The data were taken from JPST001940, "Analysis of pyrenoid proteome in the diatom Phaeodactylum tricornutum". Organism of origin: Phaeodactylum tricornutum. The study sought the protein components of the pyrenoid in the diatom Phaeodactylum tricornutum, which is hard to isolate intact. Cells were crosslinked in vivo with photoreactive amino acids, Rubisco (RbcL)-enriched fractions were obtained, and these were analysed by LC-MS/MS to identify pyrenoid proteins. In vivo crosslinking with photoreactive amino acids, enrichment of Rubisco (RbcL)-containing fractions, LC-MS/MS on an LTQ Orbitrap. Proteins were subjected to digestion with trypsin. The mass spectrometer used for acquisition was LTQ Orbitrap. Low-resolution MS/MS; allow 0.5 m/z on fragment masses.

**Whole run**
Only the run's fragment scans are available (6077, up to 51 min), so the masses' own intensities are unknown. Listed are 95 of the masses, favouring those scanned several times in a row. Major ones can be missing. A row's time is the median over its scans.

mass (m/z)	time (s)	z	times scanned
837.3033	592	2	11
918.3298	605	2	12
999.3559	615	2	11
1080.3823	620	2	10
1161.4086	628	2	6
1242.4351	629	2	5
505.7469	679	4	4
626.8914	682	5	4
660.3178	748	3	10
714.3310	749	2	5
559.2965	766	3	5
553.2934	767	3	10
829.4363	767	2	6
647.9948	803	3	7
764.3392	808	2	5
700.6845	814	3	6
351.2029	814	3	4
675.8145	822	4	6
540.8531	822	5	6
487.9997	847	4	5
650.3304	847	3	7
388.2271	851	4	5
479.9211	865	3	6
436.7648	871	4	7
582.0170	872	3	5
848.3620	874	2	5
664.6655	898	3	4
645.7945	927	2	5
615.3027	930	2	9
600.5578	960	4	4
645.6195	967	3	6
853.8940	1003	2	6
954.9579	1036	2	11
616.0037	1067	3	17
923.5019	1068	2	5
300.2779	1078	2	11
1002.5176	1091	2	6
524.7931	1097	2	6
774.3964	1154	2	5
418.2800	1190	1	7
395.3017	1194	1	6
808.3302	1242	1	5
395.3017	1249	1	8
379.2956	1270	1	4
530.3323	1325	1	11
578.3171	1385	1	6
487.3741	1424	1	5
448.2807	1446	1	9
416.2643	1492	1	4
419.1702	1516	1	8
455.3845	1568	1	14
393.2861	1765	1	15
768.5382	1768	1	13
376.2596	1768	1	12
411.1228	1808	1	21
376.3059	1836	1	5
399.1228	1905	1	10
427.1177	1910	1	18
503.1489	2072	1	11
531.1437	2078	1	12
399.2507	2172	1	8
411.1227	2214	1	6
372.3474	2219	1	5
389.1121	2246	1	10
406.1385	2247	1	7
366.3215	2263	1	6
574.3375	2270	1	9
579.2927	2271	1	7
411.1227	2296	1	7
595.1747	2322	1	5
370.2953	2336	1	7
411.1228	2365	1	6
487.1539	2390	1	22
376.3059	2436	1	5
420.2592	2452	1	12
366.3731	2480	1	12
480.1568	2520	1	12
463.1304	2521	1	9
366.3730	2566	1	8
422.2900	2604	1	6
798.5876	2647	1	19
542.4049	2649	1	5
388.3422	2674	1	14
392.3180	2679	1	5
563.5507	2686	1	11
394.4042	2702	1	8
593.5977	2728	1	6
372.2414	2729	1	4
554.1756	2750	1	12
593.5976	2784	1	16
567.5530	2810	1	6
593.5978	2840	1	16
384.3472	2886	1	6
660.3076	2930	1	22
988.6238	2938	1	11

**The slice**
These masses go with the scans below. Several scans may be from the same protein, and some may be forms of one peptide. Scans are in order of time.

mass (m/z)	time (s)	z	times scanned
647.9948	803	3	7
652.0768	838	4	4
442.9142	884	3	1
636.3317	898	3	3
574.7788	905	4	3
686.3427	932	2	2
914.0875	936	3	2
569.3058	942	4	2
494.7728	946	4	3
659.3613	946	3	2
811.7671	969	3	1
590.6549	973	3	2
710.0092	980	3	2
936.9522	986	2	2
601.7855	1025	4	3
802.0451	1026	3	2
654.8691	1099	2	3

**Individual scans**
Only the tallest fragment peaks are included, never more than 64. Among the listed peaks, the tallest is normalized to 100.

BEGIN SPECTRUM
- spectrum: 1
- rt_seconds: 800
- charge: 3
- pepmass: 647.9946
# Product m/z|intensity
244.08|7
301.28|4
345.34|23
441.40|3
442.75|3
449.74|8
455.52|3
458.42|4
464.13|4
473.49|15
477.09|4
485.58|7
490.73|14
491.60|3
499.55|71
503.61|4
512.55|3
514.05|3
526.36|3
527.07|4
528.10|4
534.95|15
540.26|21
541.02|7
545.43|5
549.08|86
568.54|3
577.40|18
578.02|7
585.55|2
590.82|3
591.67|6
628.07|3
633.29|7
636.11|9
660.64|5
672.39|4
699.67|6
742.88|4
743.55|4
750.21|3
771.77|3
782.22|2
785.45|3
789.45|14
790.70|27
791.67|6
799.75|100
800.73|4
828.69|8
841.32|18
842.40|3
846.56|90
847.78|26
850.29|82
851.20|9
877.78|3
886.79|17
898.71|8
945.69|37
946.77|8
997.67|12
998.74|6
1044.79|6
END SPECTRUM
Ranking:
1. GLANRC[Carbamidomethyl]PEVVGEDSITPK | 99%
Protein: Oxygen-evolving enhancer protein 1 (PsbO, Q84XB9)
Ion assignments: y3 = 345.34; y4 = 458.42; y5 = 545.43; y6 = 660.64; y7 = 789.45; y8 = 846.56; y9 = 945.69; y9²⁺ = 473.49; y10 = 1044.79; y12²⁺ = 636.11; y16²⁺ = 886.79; b5 = 512.55; b6 = 672.39; b8²⁺ = 449.74; b9 = 997.67; b9²⁺ = 499.55; b10²⁺ = 549.08; b11²⁺ = 577.40; b13²⁺ = 699.67; b15²⁺ = 799.75; b16²⁺ = 850.29; b15-H2O²⁺ = 790.70; b16-H2O²⁺ = 841.32; b9-H2O²⁺ or b9-NH3²⁺ = 490.73; b17²⁺ or b8 = 898.71; y9+i = 946.77; b9+i = 998.74

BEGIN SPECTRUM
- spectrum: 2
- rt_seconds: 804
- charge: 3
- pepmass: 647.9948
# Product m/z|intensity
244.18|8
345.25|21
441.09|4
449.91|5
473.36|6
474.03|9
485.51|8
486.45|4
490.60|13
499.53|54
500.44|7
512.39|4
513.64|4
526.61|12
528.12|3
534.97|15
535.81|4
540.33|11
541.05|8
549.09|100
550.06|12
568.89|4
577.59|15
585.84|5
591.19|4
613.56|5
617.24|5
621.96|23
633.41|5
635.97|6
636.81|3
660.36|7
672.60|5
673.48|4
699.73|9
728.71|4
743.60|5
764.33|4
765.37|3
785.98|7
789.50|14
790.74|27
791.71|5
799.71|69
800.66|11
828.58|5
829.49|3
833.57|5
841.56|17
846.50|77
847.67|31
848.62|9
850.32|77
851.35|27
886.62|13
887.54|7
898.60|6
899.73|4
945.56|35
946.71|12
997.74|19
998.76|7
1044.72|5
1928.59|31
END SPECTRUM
Same precursor as scan 1 and at about the same time. Recurring here: that scan's y6, y7, y8, y9, y9²⁺, y10, y12²⁺ and y16²⁺.
Ranking:
1. GLANRC[Carbamidomethyl]PEVVGEDSITPK | 99%
Protein: Oxygen-evolving enhancer protein 1 (PsbO, Q84XB9)
Ion assignments: y2 = 244.18; y3 = 345.25; y6 = 660.36; y7 = 789.50; y8 = 846.50; y9 = 945.56; y9²⁺ = 473.36; y10 = 1044.72; y12²⁺ = 635.97; y16²⁺ = 886.62; b5 = 512.39; b8²⁺ = 449.91; b9 = 997.74; b9²⁺ = 499.53; b10²⁺ = 549.09; b11²⁺ = 577.59; b13²⁺ = 699.73; b15²⁺ = 799.71; b16²⁺ = 850.32; y8-H2O = 828.58; b9-H2O²⁺ = 490.60; b15-H2O²⁺ = 790.74; y8+i = 847.67; y9+i = 946.71; b9+i = 998.76

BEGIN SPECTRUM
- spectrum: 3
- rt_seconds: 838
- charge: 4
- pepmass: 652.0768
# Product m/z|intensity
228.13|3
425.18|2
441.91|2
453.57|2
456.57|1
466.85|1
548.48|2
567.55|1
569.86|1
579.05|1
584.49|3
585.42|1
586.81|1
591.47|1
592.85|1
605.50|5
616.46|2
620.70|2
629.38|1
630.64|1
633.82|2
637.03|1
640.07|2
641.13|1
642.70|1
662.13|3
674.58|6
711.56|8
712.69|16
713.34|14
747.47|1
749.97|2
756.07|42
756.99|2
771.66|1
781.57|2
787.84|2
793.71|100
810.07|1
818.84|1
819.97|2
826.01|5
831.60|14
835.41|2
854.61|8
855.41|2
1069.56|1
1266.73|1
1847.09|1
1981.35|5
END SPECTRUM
Ranking:
1. LNLEDNDRDVVINYNNDKTNVK | 99%
Protein: Uncharacterized protein (PHATRDRAFT_49286, B7GA37)
Ion assignments: y9²⁺ = 548.48; y10²⁺ = 605.50; y11²⁺ = 662.13; y11³⁺ = 441.91; y12²⁺ = 711.56; y17³⁺ = 674.58; y18³⁺ = 712.69; y20³⁺ = 793.71; y21³⁺ = 831.60; b13²⁺ = 756.07

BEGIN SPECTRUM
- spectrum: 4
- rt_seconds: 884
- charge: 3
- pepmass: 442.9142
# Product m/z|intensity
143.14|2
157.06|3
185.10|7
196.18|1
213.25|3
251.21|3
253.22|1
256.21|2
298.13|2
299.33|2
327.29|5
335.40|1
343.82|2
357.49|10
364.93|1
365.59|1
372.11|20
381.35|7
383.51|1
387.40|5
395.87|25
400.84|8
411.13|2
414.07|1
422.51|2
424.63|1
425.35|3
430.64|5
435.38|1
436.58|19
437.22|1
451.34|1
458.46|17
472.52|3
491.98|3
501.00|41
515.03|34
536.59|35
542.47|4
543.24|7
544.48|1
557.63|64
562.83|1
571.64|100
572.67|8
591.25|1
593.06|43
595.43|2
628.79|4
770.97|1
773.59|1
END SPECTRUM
Ranking:
1. AAIAGAVSGAFHVR | 99%
Protein: fructose-bisphosphate aldolase (FbaC2, Q84X64)
Ion assignments: y3 = 411.13; y7²⁺ = 387.40; y8²⁺ = 436.58; y9²⁺ = 472.52; y10²⁺ = 501.00; y11²⁺ = 536.59; y12²⁺ = 593.06; y12³⁺ = 395.87; b4 = 327.29; b11²⁺ = 458.46; y1-H2O = 157.06

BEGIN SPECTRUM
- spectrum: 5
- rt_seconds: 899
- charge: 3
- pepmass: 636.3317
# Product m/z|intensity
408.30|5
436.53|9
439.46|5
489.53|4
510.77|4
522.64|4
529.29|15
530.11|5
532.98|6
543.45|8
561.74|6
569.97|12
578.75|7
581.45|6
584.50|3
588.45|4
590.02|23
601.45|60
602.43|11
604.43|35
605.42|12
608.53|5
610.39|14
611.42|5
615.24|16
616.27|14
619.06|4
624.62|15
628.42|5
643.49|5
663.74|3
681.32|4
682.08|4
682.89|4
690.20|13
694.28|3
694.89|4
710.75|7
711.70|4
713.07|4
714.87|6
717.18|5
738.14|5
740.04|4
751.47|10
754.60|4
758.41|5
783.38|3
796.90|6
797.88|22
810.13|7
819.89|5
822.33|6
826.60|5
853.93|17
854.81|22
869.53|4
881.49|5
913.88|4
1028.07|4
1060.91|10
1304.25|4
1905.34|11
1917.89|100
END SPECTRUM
Ranking:
1. SIISQVTGGKNAM[Oxidation]PAFGGR | 99%
Protein: Cytochrome c-553 (pet J, Q8GTB5)
Ion assignments: y4 = 436.53; y6 = 604.43; y7 = 751.47; y8 = 822.33; y10²⁺ = 532.98; y12²⁺ = 590.02; y14²⁺ = 690.20; y16²⁺ = 797.88; y17²⁺ = 853.93; b5 = 529.29; b6 = 628.42; b11²⁺ = 543.45; b16²⁺ = 810.13; y18-H2O³⁺ = 601.45; b6-H2O = 610.39; b9-NH3 = 826.60; b13-H2O²⁺ = 643.49; y17³⁺ or b12-H2O²⁺ = 569.97; b5+i = 530.11; y6+i = 605.42

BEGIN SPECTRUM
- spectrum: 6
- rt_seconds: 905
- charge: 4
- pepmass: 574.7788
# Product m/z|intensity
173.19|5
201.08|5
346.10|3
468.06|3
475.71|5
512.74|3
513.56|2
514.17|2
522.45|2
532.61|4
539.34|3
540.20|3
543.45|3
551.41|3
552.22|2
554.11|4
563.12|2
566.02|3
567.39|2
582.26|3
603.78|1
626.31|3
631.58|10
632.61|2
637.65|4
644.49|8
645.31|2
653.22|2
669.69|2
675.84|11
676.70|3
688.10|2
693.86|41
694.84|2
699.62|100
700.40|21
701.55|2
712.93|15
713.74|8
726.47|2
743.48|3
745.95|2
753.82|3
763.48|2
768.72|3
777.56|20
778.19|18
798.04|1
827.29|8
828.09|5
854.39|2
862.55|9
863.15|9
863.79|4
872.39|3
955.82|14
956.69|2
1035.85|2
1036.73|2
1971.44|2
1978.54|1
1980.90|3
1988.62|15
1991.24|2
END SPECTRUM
Ranking:
1. SLADGEAVEYVVEEDSN[Deamidated]GRKK | 90%
Protein: CSD domain-containing protein (PTTT1_LOCUS41970, A0A8J9X8C8)
Ion assignments: y8²⁺ = 468.06; y10²⁺ = 582.26; y11²⁺ = 631.58; y12²⁺ = 712.93; y12³⁺ = 475.71; y13²⁺ = 777.56; y14²⁺ = 827.29; y15²⁺ = 862.55; y17²⁺ = 955.82; y17³⁺ = 637.65; y18³⁺ = 675.84; y19³⁺ = 699.62; b2 = 201.08; b7 = 644.49; b8 = 743.48; b9 = 872.39; b7-H2O = 626.31; a2 = 173.19; b7+i = 645.31

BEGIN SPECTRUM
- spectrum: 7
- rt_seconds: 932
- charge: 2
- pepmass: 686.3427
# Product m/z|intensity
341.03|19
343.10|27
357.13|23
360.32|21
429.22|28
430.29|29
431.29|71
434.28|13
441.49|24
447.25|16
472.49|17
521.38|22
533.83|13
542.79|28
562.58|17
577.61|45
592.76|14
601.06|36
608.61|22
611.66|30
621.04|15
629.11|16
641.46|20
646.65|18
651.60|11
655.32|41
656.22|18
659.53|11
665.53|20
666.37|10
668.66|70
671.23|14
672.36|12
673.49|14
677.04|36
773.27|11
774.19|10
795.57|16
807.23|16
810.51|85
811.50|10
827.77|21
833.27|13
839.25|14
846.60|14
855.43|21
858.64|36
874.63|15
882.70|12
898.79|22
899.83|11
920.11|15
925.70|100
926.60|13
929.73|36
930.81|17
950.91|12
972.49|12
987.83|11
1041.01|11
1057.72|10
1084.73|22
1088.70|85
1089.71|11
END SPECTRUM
Ranking:
1. LGIYDTTSSTWK | 99%
Protein: Phytase-like domain-containing protein (PHATRDRAFT_47612, B7G4A0)
Ion assignments: y3 = 434.28; y4 = 521.38; y5 = 608.61; y7 = 810.51; y8 = 925.70; y9 = 1088.70; b4 = 447.25; b5 = 562.58; prec-H2O²⁺ = 677.04; y7+i = 811.50; y8+i = 926.60; y9+i = 1089.71

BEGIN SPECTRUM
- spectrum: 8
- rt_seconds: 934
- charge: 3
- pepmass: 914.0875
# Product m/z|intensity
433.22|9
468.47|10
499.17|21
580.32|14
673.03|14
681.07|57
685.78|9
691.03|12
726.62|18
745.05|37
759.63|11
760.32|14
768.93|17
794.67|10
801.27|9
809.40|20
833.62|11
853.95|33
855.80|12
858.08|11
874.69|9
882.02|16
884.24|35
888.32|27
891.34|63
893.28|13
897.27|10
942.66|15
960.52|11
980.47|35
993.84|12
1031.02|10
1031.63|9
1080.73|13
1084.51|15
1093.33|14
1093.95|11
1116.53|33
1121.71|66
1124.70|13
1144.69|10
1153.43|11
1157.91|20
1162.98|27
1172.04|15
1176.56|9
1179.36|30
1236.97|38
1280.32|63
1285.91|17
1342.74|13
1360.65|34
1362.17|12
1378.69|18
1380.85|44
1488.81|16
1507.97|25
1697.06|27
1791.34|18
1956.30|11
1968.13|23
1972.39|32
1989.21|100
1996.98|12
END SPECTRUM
Ranking:
1. AVQVTGPGGEEVQGAPFRPSNDYDSY | 99%
Protein: CSD domain-containing protein (PTTT1_LOCUS41970, A0A8J9X8C8)
Ion assignments: y8 = 960.52; y9 = 1116.53; y11 = 1360.65; y11²⁺ = 681.07; y13 = 1488.81; y13²⁺ = 745.05; y20²⁺ = 1093.33; y21²⁺ = 1121.71; y22²⁺ = 1172.04; y24²⁺ = 1285.91; b5 = 499.17; b12 = 1124.70; b15 = 1380.85; b15²⁺ = 691.03; b18²⁺ = 891.34; b23²⁺ = 1179.36; b24²⁺ = 1236.97; b25²⁺ = 1280.32; b18-H2O²⁺ = 882.02; b21-H2O²⁺ = 1031.02

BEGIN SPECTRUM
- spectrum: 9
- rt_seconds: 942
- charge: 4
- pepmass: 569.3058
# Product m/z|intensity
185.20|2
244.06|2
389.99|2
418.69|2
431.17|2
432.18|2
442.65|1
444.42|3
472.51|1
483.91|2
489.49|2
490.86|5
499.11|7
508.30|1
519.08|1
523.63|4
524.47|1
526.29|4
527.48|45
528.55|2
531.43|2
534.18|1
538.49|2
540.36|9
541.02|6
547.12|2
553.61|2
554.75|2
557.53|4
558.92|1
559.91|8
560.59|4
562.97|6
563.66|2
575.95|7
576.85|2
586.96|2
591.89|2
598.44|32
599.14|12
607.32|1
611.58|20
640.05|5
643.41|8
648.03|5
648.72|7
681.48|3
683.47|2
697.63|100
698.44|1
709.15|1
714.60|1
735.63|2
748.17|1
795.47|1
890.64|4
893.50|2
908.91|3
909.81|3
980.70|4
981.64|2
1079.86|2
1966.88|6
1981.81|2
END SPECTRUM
Ranking:
1. AIYSEGC[Carbamidomethyl]KAVAAGLNPLDLRR | 98%
Protein: Mitochondria-targeted chaperonin (CPN60_1, B7FQ72)
Ion assignments: y3 = 444.42; y9²⁺ = 527.48; y10²⁺ = 562.97; y11²⁺ = 598.44; y12²⁺ = 648.03; y18³⁺ = 643.41; y19³⁺ = 697.63; b8 = 909.81; b9 = 980.70; b9²⁺ = 490.86; b10²⁺ = 540.36; b11²⁺ = 575.95; b12²⁺ = 611.58; b13²⁺ = 640.05; b10-H2O²⁺ = 531.43; b9+i = 981.64

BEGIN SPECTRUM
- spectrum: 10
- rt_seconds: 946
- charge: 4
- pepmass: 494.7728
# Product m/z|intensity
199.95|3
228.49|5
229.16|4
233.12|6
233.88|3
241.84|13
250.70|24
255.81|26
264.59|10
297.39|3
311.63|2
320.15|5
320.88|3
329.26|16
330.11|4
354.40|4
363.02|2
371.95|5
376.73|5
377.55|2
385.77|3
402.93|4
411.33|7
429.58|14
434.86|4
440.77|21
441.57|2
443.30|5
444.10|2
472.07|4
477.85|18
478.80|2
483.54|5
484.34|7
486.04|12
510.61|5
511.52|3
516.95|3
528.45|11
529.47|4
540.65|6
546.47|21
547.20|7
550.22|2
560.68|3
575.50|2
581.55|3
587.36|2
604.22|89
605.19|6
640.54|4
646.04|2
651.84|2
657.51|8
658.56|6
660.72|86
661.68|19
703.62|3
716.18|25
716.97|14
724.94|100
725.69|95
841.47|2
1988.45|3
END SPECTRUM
Ranking:
1. AKQTVEIDGDFLVLDGKK | 99%
Protein: Glyceraldehyde-3-phosphate dehydrogenase (GapC1, Q9M7R4)
Ion assignments: y10²⁺ = 546.47; y11²⁺ = 604.22; y12²⁺ = 660.72; y12³⁺ = 440.77; y13²⁺ = 724.94; y14³⁺ = 516.95; b5 = 528.45; b5²⁺ = 264.59; b6 = 657.51; b6²⁺ = 329.26; b7²⁺ = 385.77; b8²⁺ = 443.30; b9²⁺ = 472.07; y13-H2O²⁺ = 716.18; y13-H2O³⁺ = 477.85; b4-H2O = 411.33; b5-H2O²⁺ = 255.81; b6-NH3 = 640.54; b4 or y4-H2O = 429.58

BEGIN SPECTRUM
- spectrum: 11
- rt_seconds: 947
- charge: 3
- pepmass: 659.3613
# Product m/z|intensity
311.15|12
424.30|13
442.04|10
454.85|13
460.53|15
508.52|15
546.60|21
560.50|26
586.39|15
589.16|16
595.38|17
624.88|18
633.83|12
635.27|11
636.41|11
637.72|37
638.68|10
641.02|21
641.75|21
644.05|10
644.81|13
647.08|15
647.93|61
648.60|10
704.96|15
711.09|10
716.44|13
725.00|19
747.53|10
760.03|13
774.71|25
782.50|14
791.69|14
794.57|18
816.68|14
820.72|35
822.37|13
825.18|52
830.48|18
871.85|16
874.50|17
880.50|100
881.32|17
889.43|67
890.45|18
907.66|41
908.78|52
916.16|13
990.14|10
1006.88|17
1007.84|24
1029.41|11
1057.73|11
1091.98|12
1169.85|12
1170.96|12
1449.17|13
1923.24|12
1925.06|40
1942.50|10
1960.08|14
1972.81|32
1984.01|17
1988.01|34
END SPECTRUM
Ranking:
1. AKQTVEIDGDFLVLDGKK | 90%
Protein: Glyceraldehyde-3-phosphate dehydrogenase (GapC1, Q9M7R4)
Ion assignments: y5 = 560.50; y8²⁺ = 460.53; y10²⁺ = 546.60; y13²⁺ = 725.00; y14²⁺ = 774.71; y15²⁺ = 825.18; y16²⁺ = 889.43; b3-NH3 = 311.15

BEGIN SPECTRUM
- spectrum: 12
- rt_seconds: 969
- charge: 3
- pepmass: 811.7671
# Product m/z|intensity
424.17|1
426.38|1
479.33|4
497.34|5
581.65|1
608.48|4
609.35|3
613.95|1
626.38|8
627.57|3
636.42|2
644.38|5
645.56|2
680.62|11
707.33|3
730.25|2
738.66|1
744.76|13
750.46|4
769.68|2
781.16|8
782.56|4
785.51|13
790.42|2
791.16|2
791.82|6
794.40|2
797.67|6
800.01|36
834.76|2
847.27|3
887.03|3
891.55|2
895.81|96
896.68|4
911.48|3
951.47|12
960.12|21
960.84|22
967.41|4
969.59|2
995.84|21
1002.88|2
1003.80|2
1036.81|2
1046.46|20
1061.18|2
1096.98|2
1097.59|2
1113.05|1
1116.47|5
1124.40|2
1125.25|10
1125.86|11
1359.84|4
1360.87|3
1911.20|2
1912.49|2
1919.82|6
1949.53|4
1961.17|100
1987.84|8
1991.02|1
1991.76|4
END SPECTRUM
Ranking:
1. ALGTTAEPYAVPNIVDGKLTSTSK | 90%
Protein: Uncharacterized protein (PTTT1_LOCUS2700, A0A8J9X2N5)
Ion assignments: y6 = 636.42; y13 = 1359.84; y13²⁺ = 680.62; y14²⁺ = 730.25; y16²⁺ = 847.27; y17²⁺ = 895.81; y18²⁺ = 960.12; y19²⁺ = 995.84; y21²⁺ = 1096.98; y22²⁺ = 1125.25; y22³⁺ = 750.46; b7 = 644.38; b19 = 1911.20; b6-H2O = 497.34; b7-H2O = 626.38; y22-H2O³⁺ or y22-NH3³⁺ = 744.76; y18-NH3²⁺ or y18-H2O²⁺ = 951.47; y20²⁺ or a11 = 1046.46; b7-H2O+i = 627.57; b7+i = 645.56; y13+i = 1360.87

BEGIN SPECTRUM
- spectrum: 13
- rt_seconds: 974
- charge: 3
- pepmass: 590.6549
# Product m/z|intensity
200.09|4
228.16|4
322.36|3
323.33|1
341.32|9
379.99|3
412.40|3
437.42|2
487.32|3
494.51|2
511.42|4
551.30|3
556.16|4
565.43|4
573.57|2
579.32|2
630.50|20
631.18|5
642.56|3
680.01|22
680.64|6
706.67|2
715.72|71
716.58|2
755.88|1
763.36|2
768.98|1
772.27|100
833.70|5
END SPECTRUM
Ranking:
1. NLLAVASEVDDRGAAIR | 99%
Protein: Phytase-like domain-containing protein (PHATRDRAFT_47612, B7G4A0)
Ion assignments: y5 = 487.32; y6²⁺ = 322.36; y7²⁺ = 379.99; y8²⁺ = 437.42; y10²⁺ = 551.30; y12²⁺ = 630.50; y13²⁺ = 680.01; y14²⁺ = 715.72; y15²⁺ = 772.27; b2 = 228.16; b3 = 341.32; b5 = 511.42; b12²⁺ = 642.56; b6-NH3 = 565.43; a2 = 200.09

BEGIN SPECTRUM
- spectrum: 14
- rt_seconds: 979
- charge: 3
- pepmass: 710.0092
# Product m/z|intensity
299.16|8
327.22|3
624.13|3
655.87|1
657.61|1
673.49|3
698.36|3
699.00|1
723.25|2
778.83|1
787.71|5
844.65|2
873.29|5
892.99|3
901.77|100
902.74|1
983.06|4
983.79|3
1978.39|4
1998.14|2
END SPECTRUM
Ranking:
1. YYGGNEVVDQVEALC[Carbamidomethyl]QKR | 90%
Protein: Serine hydroxymethyltransferase (PTTT1_LOCUS44092, A0A8J9TKJ8)
Ion assignments: y10²⁺ = 624.13; y11²⁺ = 673.49; y13²⁺ = 787.71; y14²⁺ = 844.65; y15²⁺ = 873.29; y16²⁺ = 901.77; y17²⁺ = 983.06; b2 = 327.22; a2 = 299.16

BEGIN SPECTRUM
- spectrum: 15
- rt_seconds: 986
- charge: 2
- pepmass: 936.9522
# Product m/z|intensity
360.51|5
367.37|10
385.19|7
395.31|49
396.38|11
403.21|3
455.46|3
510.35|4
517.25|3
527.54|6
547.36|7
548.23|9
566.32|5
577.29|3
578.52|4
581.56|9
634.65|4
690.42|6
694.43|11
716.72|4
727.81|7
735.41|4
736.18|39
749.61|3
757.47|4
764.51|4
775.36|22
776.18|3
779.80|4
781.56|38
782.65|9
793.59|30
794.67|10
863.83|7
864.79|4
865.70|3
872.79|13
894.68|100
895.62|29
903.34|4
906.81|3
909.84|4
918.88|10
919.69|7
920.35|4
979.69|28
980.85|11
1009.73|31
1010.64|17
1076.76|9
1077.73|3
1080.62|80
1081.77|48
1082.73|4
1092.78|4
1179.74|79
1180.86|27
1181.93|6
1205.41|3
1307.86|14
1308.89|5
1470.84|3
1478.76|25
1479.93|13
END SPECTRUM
Ranking:
1. [Acetyl]-STGDYKVADISLADYGR | 99%
Protein: Adenosylhomocysteinase (PHATRDRAFT_18319, B7FT14)
Ion assignments: y3 = 395.31; y4 = 510.35; y5 = 581.56; y7 = 781.56; y8 = 894.68; y9 = 1009.73; y10 = 1080.62; y11 = 1179.74; y12 = 1307.86; y13 = 1470.84; y13²⁺ = 736.18; y16²⁺ = 872.79; b4 = 403.21; b5 = 566.32; b7 = 793.59; b9 = 979.69; b10 = 1092.78; b14 = 1478.76; y7-NH3 = 764.51; b4-H2O = 385.19; b5-H2O = 548.23; b7-H2O = 775.36; b6 or y6 = 694.43; y3+i = 396.38; b7-H2O+i = 776.18; y7+i = 782.65; b7+i = 794.67; y8+i = 895.62; b9+i = 980.85; y9+i = 1010.64; y10+i = 1081.77; y11+i = 1180.86; y12+i = 1308.89; b14+i = 1479.93

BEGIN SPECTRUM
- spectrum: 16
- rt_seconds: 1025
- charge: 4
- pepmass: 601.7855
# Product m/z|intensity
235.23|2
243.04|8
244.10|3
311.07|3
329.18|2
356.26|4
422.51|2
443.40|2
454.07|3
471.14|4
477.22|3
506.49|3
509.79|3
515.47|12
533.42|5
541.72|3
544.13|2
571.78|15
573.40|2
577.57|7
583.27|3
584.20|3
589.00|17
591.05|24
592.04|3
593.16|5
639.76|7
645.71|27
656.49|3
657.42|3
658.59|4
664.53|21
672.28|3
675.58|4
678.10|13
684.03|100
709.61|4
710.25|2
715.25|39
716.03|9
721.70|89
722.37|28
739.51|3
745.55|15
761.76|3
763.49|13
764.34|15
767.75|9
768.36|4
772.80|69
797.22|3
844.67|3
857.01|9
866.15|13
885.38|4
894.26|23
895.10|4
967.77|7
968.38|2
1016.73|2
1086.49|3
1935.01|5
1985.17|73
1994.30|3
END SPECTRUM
Ranking:
1. NGAIDFGWDTFDEETQFKKR | 99%
Protein: Protein fucoxanthin chlorophyll a/c protein (PTTT1_LOCUS28968, A0A8J9X526) (or a close relative)
Ion assignments: y8²⁺ = 533.42; y9²⁺ = 591.05; y10²⁺ = 664.53; y11²⁺ = 715.25; y11³⁺ = 477.22; y12²⁺ = 772.80; y12³⁺ = 515.47; y13³⁺ = 577.57; y14²⁺ = 894.26; y15²⁺ = 967.77; y15³⁺ = 645.71; y16³⁺ = 684.03; y17³⁺ = 721.70; y19³⁺ = 764.34; b3 = 243.04; b4 = 356.26; b5 = 471.14; y12-H2O²⁺ = 763.49; y16-NH3³⁺ or y16-H2O³⁺ = 678.10

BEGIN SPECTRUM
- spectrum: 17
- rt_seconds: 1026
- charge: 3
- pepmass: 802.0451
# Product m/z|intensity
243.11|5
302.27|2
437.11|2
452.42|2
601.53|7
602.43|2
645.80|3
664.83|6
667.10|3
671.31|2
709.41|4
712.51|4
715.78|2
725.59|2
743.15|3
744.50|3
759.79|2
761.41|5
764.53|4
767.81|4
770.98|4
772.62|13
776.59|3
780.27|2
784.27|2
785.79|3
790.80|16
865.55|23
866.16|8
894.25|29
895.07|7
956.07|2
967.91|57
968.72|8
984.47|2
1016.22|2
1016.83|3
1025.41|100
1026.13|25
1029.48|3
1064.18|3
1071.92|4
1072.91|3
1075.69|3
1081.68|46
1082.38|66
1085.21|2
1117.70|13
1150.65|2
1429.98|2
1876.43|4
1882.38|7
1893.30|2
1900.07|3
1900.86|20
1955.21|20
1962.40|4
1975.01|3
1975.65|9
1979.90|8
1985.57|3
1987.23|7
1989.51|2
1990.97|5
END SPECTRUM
Same neutral mass as scan 16, at another charge and at about the same time. The peaks in common include scan 16's b3, y12²⁺, y14²⁺ and y15²⁺.
Ranking:
1. NGAIDFGWDTFDEETQFKKR | 90%
Protein: Protein fucoxanthin chlorophyll a/c protein (PTTT1_LOCUS28968, A0A8J9X526) (or a close relative)
Ion assignments: y12²⁺ = 772.62; y13²⁺ = 865.55; y14²⁺ = 894.25; y15²⁺ = 967.91; y16²⁺ = 1025.41; y17²⁺ = 1081.68; b3 = 243.11; b14-H2O²⁺ or b14-NH3²⁺ = 790.80

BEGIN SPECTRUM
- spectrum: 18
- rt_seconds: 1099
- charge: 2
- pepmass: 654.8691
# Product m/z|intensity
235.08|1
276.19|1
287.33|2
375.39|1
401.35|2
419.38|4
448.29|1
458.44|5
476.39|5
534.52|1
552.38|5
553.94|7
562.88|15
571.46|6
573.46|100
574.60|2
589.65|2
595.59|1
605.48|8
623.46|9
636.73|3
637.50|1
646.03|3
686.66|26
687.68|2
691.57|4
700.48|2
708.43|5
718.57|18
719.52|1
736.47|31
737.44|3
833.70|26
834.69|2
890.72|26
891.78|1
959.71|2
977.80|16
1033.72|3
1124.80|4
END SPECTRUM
Ranking:
1. LAFSGFIPTVTR | 99%
Protein: Uncharacterized protein (PHATRDRAFT_55010, B7G9R3)
Ion assignments: y3 = 375.39; y5 = 573.46; y6 = 686.66; y7 = 833.70; y8 = 890.72; y9 = 977.80; y10 = 1124.80; y10²⁺ = 562.88; b4 = 419.38; b6 = 623.46; b7 = 736.47; b10 = 1033.72; y9-H2O = 959.71; y10-H2O²⁺ = 553.94; y11-H2O²⁺ = 589.65; b4-H2O = 401.35; b6-H2O = 605.48; b7-H2O = 718.57; prec-H2O²⁺ = 646.03; y5+i = 574.60; y6+i = 687.68; b7+i = 737.44; y7+i = 834.69; y8+i = 891.78

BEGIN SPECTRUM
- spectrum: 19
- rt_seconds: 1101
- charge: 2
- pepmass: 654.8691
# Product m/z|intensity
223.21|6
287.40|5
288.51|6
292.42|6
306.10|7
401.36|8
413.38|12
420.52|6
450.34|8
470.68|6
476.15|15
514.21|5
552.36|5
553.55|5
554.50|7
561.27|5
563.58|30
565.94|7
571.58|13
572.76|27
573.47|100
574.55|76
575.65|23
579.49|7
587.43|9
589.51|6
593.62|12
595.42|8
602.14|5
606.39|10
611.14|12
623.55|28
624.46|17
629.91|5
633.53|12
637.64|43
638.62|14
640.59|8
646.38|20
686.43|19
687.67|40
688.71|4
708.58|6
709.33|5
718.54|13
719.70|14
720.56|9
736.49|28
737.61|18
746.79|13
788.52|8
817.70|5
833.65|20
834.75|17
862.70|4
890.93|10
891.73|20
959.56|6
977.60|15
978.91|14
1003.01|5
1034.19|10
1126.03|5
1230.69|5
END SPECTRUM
Same precursor as scan 18 and at about the same time. The peaks in common include that scan's b6, b7, y5, y6 and y9.
Ranking:
1. LAFSGFIPTVTR | 99%
Protein: Uncharacterized protein (PHATRDRAFT_55010, B7G9R3)
Ion assignments: y5 = 573.47; y6 = 686.43; y9 = 977.60; b6 = 623.55; b7 = 736.49; y9-H2O = 959.56; b4-H2O = 401.36; b7-H2O = 718.54; a6 = 595.42; a7 = 708.58; b5 or y4 = 476.15; y7 or b8 = 833.65

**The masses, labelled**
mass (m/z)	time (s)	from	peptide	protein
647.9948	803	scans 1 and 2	GLANRC[Carbamidomethyl]PEVVGEDSITPK	PsbO
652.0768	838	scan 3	LNLEDNDRDVVINYNNDKTNVK	Uncharacterized protein (B7GA37)
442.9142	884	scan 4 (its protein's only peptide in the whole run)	AAIAGAVSGAFHVR	FbaC2 (rests on one peptide)
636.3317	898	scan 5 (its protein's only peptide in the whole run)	SIISQVTGGKNAM[Oxidation]PAFGGR	pet J (rests on one peptide)
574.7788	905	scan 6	SLADGEAVEYVVEEDSN[Deamidated]GRKK	CSD domain-containing protein (A0A8J9X8C8)
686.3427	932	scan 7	LGIYDTTSSTWK	Phytase-like domain-containing protein (B7G4A0)
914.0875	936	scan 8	AVQVTGPGGEEVQGAPFRPSNDYDSY	CSD domain-containing protein (A0A8J9X8C8)
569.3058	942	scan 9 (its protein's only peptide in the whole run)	AIYSEGC[Carbamidomethyl]KAVAAGLNPLDLRR	Mitochondria-targeted chaperonin (B7FQ72) (rests on one peptide)
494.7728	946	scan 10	AKQTVEIDGDFLVLDGKK	GapC1
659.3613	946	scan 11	AKQTVEIDGDFLVLDGKK	GapC1
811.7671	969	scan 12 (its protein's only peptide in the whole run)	ALGTTAEPYAVPNIVDGKLTSTSK	Uncharacterized protein (A0A8J9X2N5) (rests on one peptide)
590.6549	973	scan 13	NLLAVASEVDDRGAAIR	Phytase-like domain-containing protein (B7G4A0)
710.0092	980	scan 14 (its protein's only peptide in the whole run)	YYGGNEVVDQVEALC[Carbamidomethyl]QKR	Serine hydroxymethyltransferase (A0A8J9TKJ8) (rests on one peptide)
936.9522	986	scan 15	[Acetyl]-STGDYKVADISLADYGR	Adenosylhomocysteinase (B7FT14)
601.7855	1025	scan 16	NGAIDFGWDTFDEETQFKKR	Protein fucoxanthin chlorophyll a/c protein (A0A8J9X526) (or a close relative)
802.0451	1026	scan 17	NGAIDFGWDTFDEETQFKKR	Protein fucoxanthin chlorophyll a/c protein (A0A8J9X526) (or a close relative)
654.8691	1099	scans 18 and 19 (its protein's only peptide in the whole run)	LAFSGFIPTVTR	Uncharacterized protein (B7G9R3) (rests on one peptide)

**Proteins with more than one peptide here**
- Scans 6 and 8: 2 peptides of CSD domain-containing protein (PTTT1_LOCUS41970, A0A8J9X8C8). These scans cover residues 45-91 of its 91 residues.
- Scans 7 and 13: 2 peptides of Phytase-like domain-containing protein (PHATRDRAFT_47612, B7G4A0). These scans cover residues 401-417 and 615-626 of its 793 residues.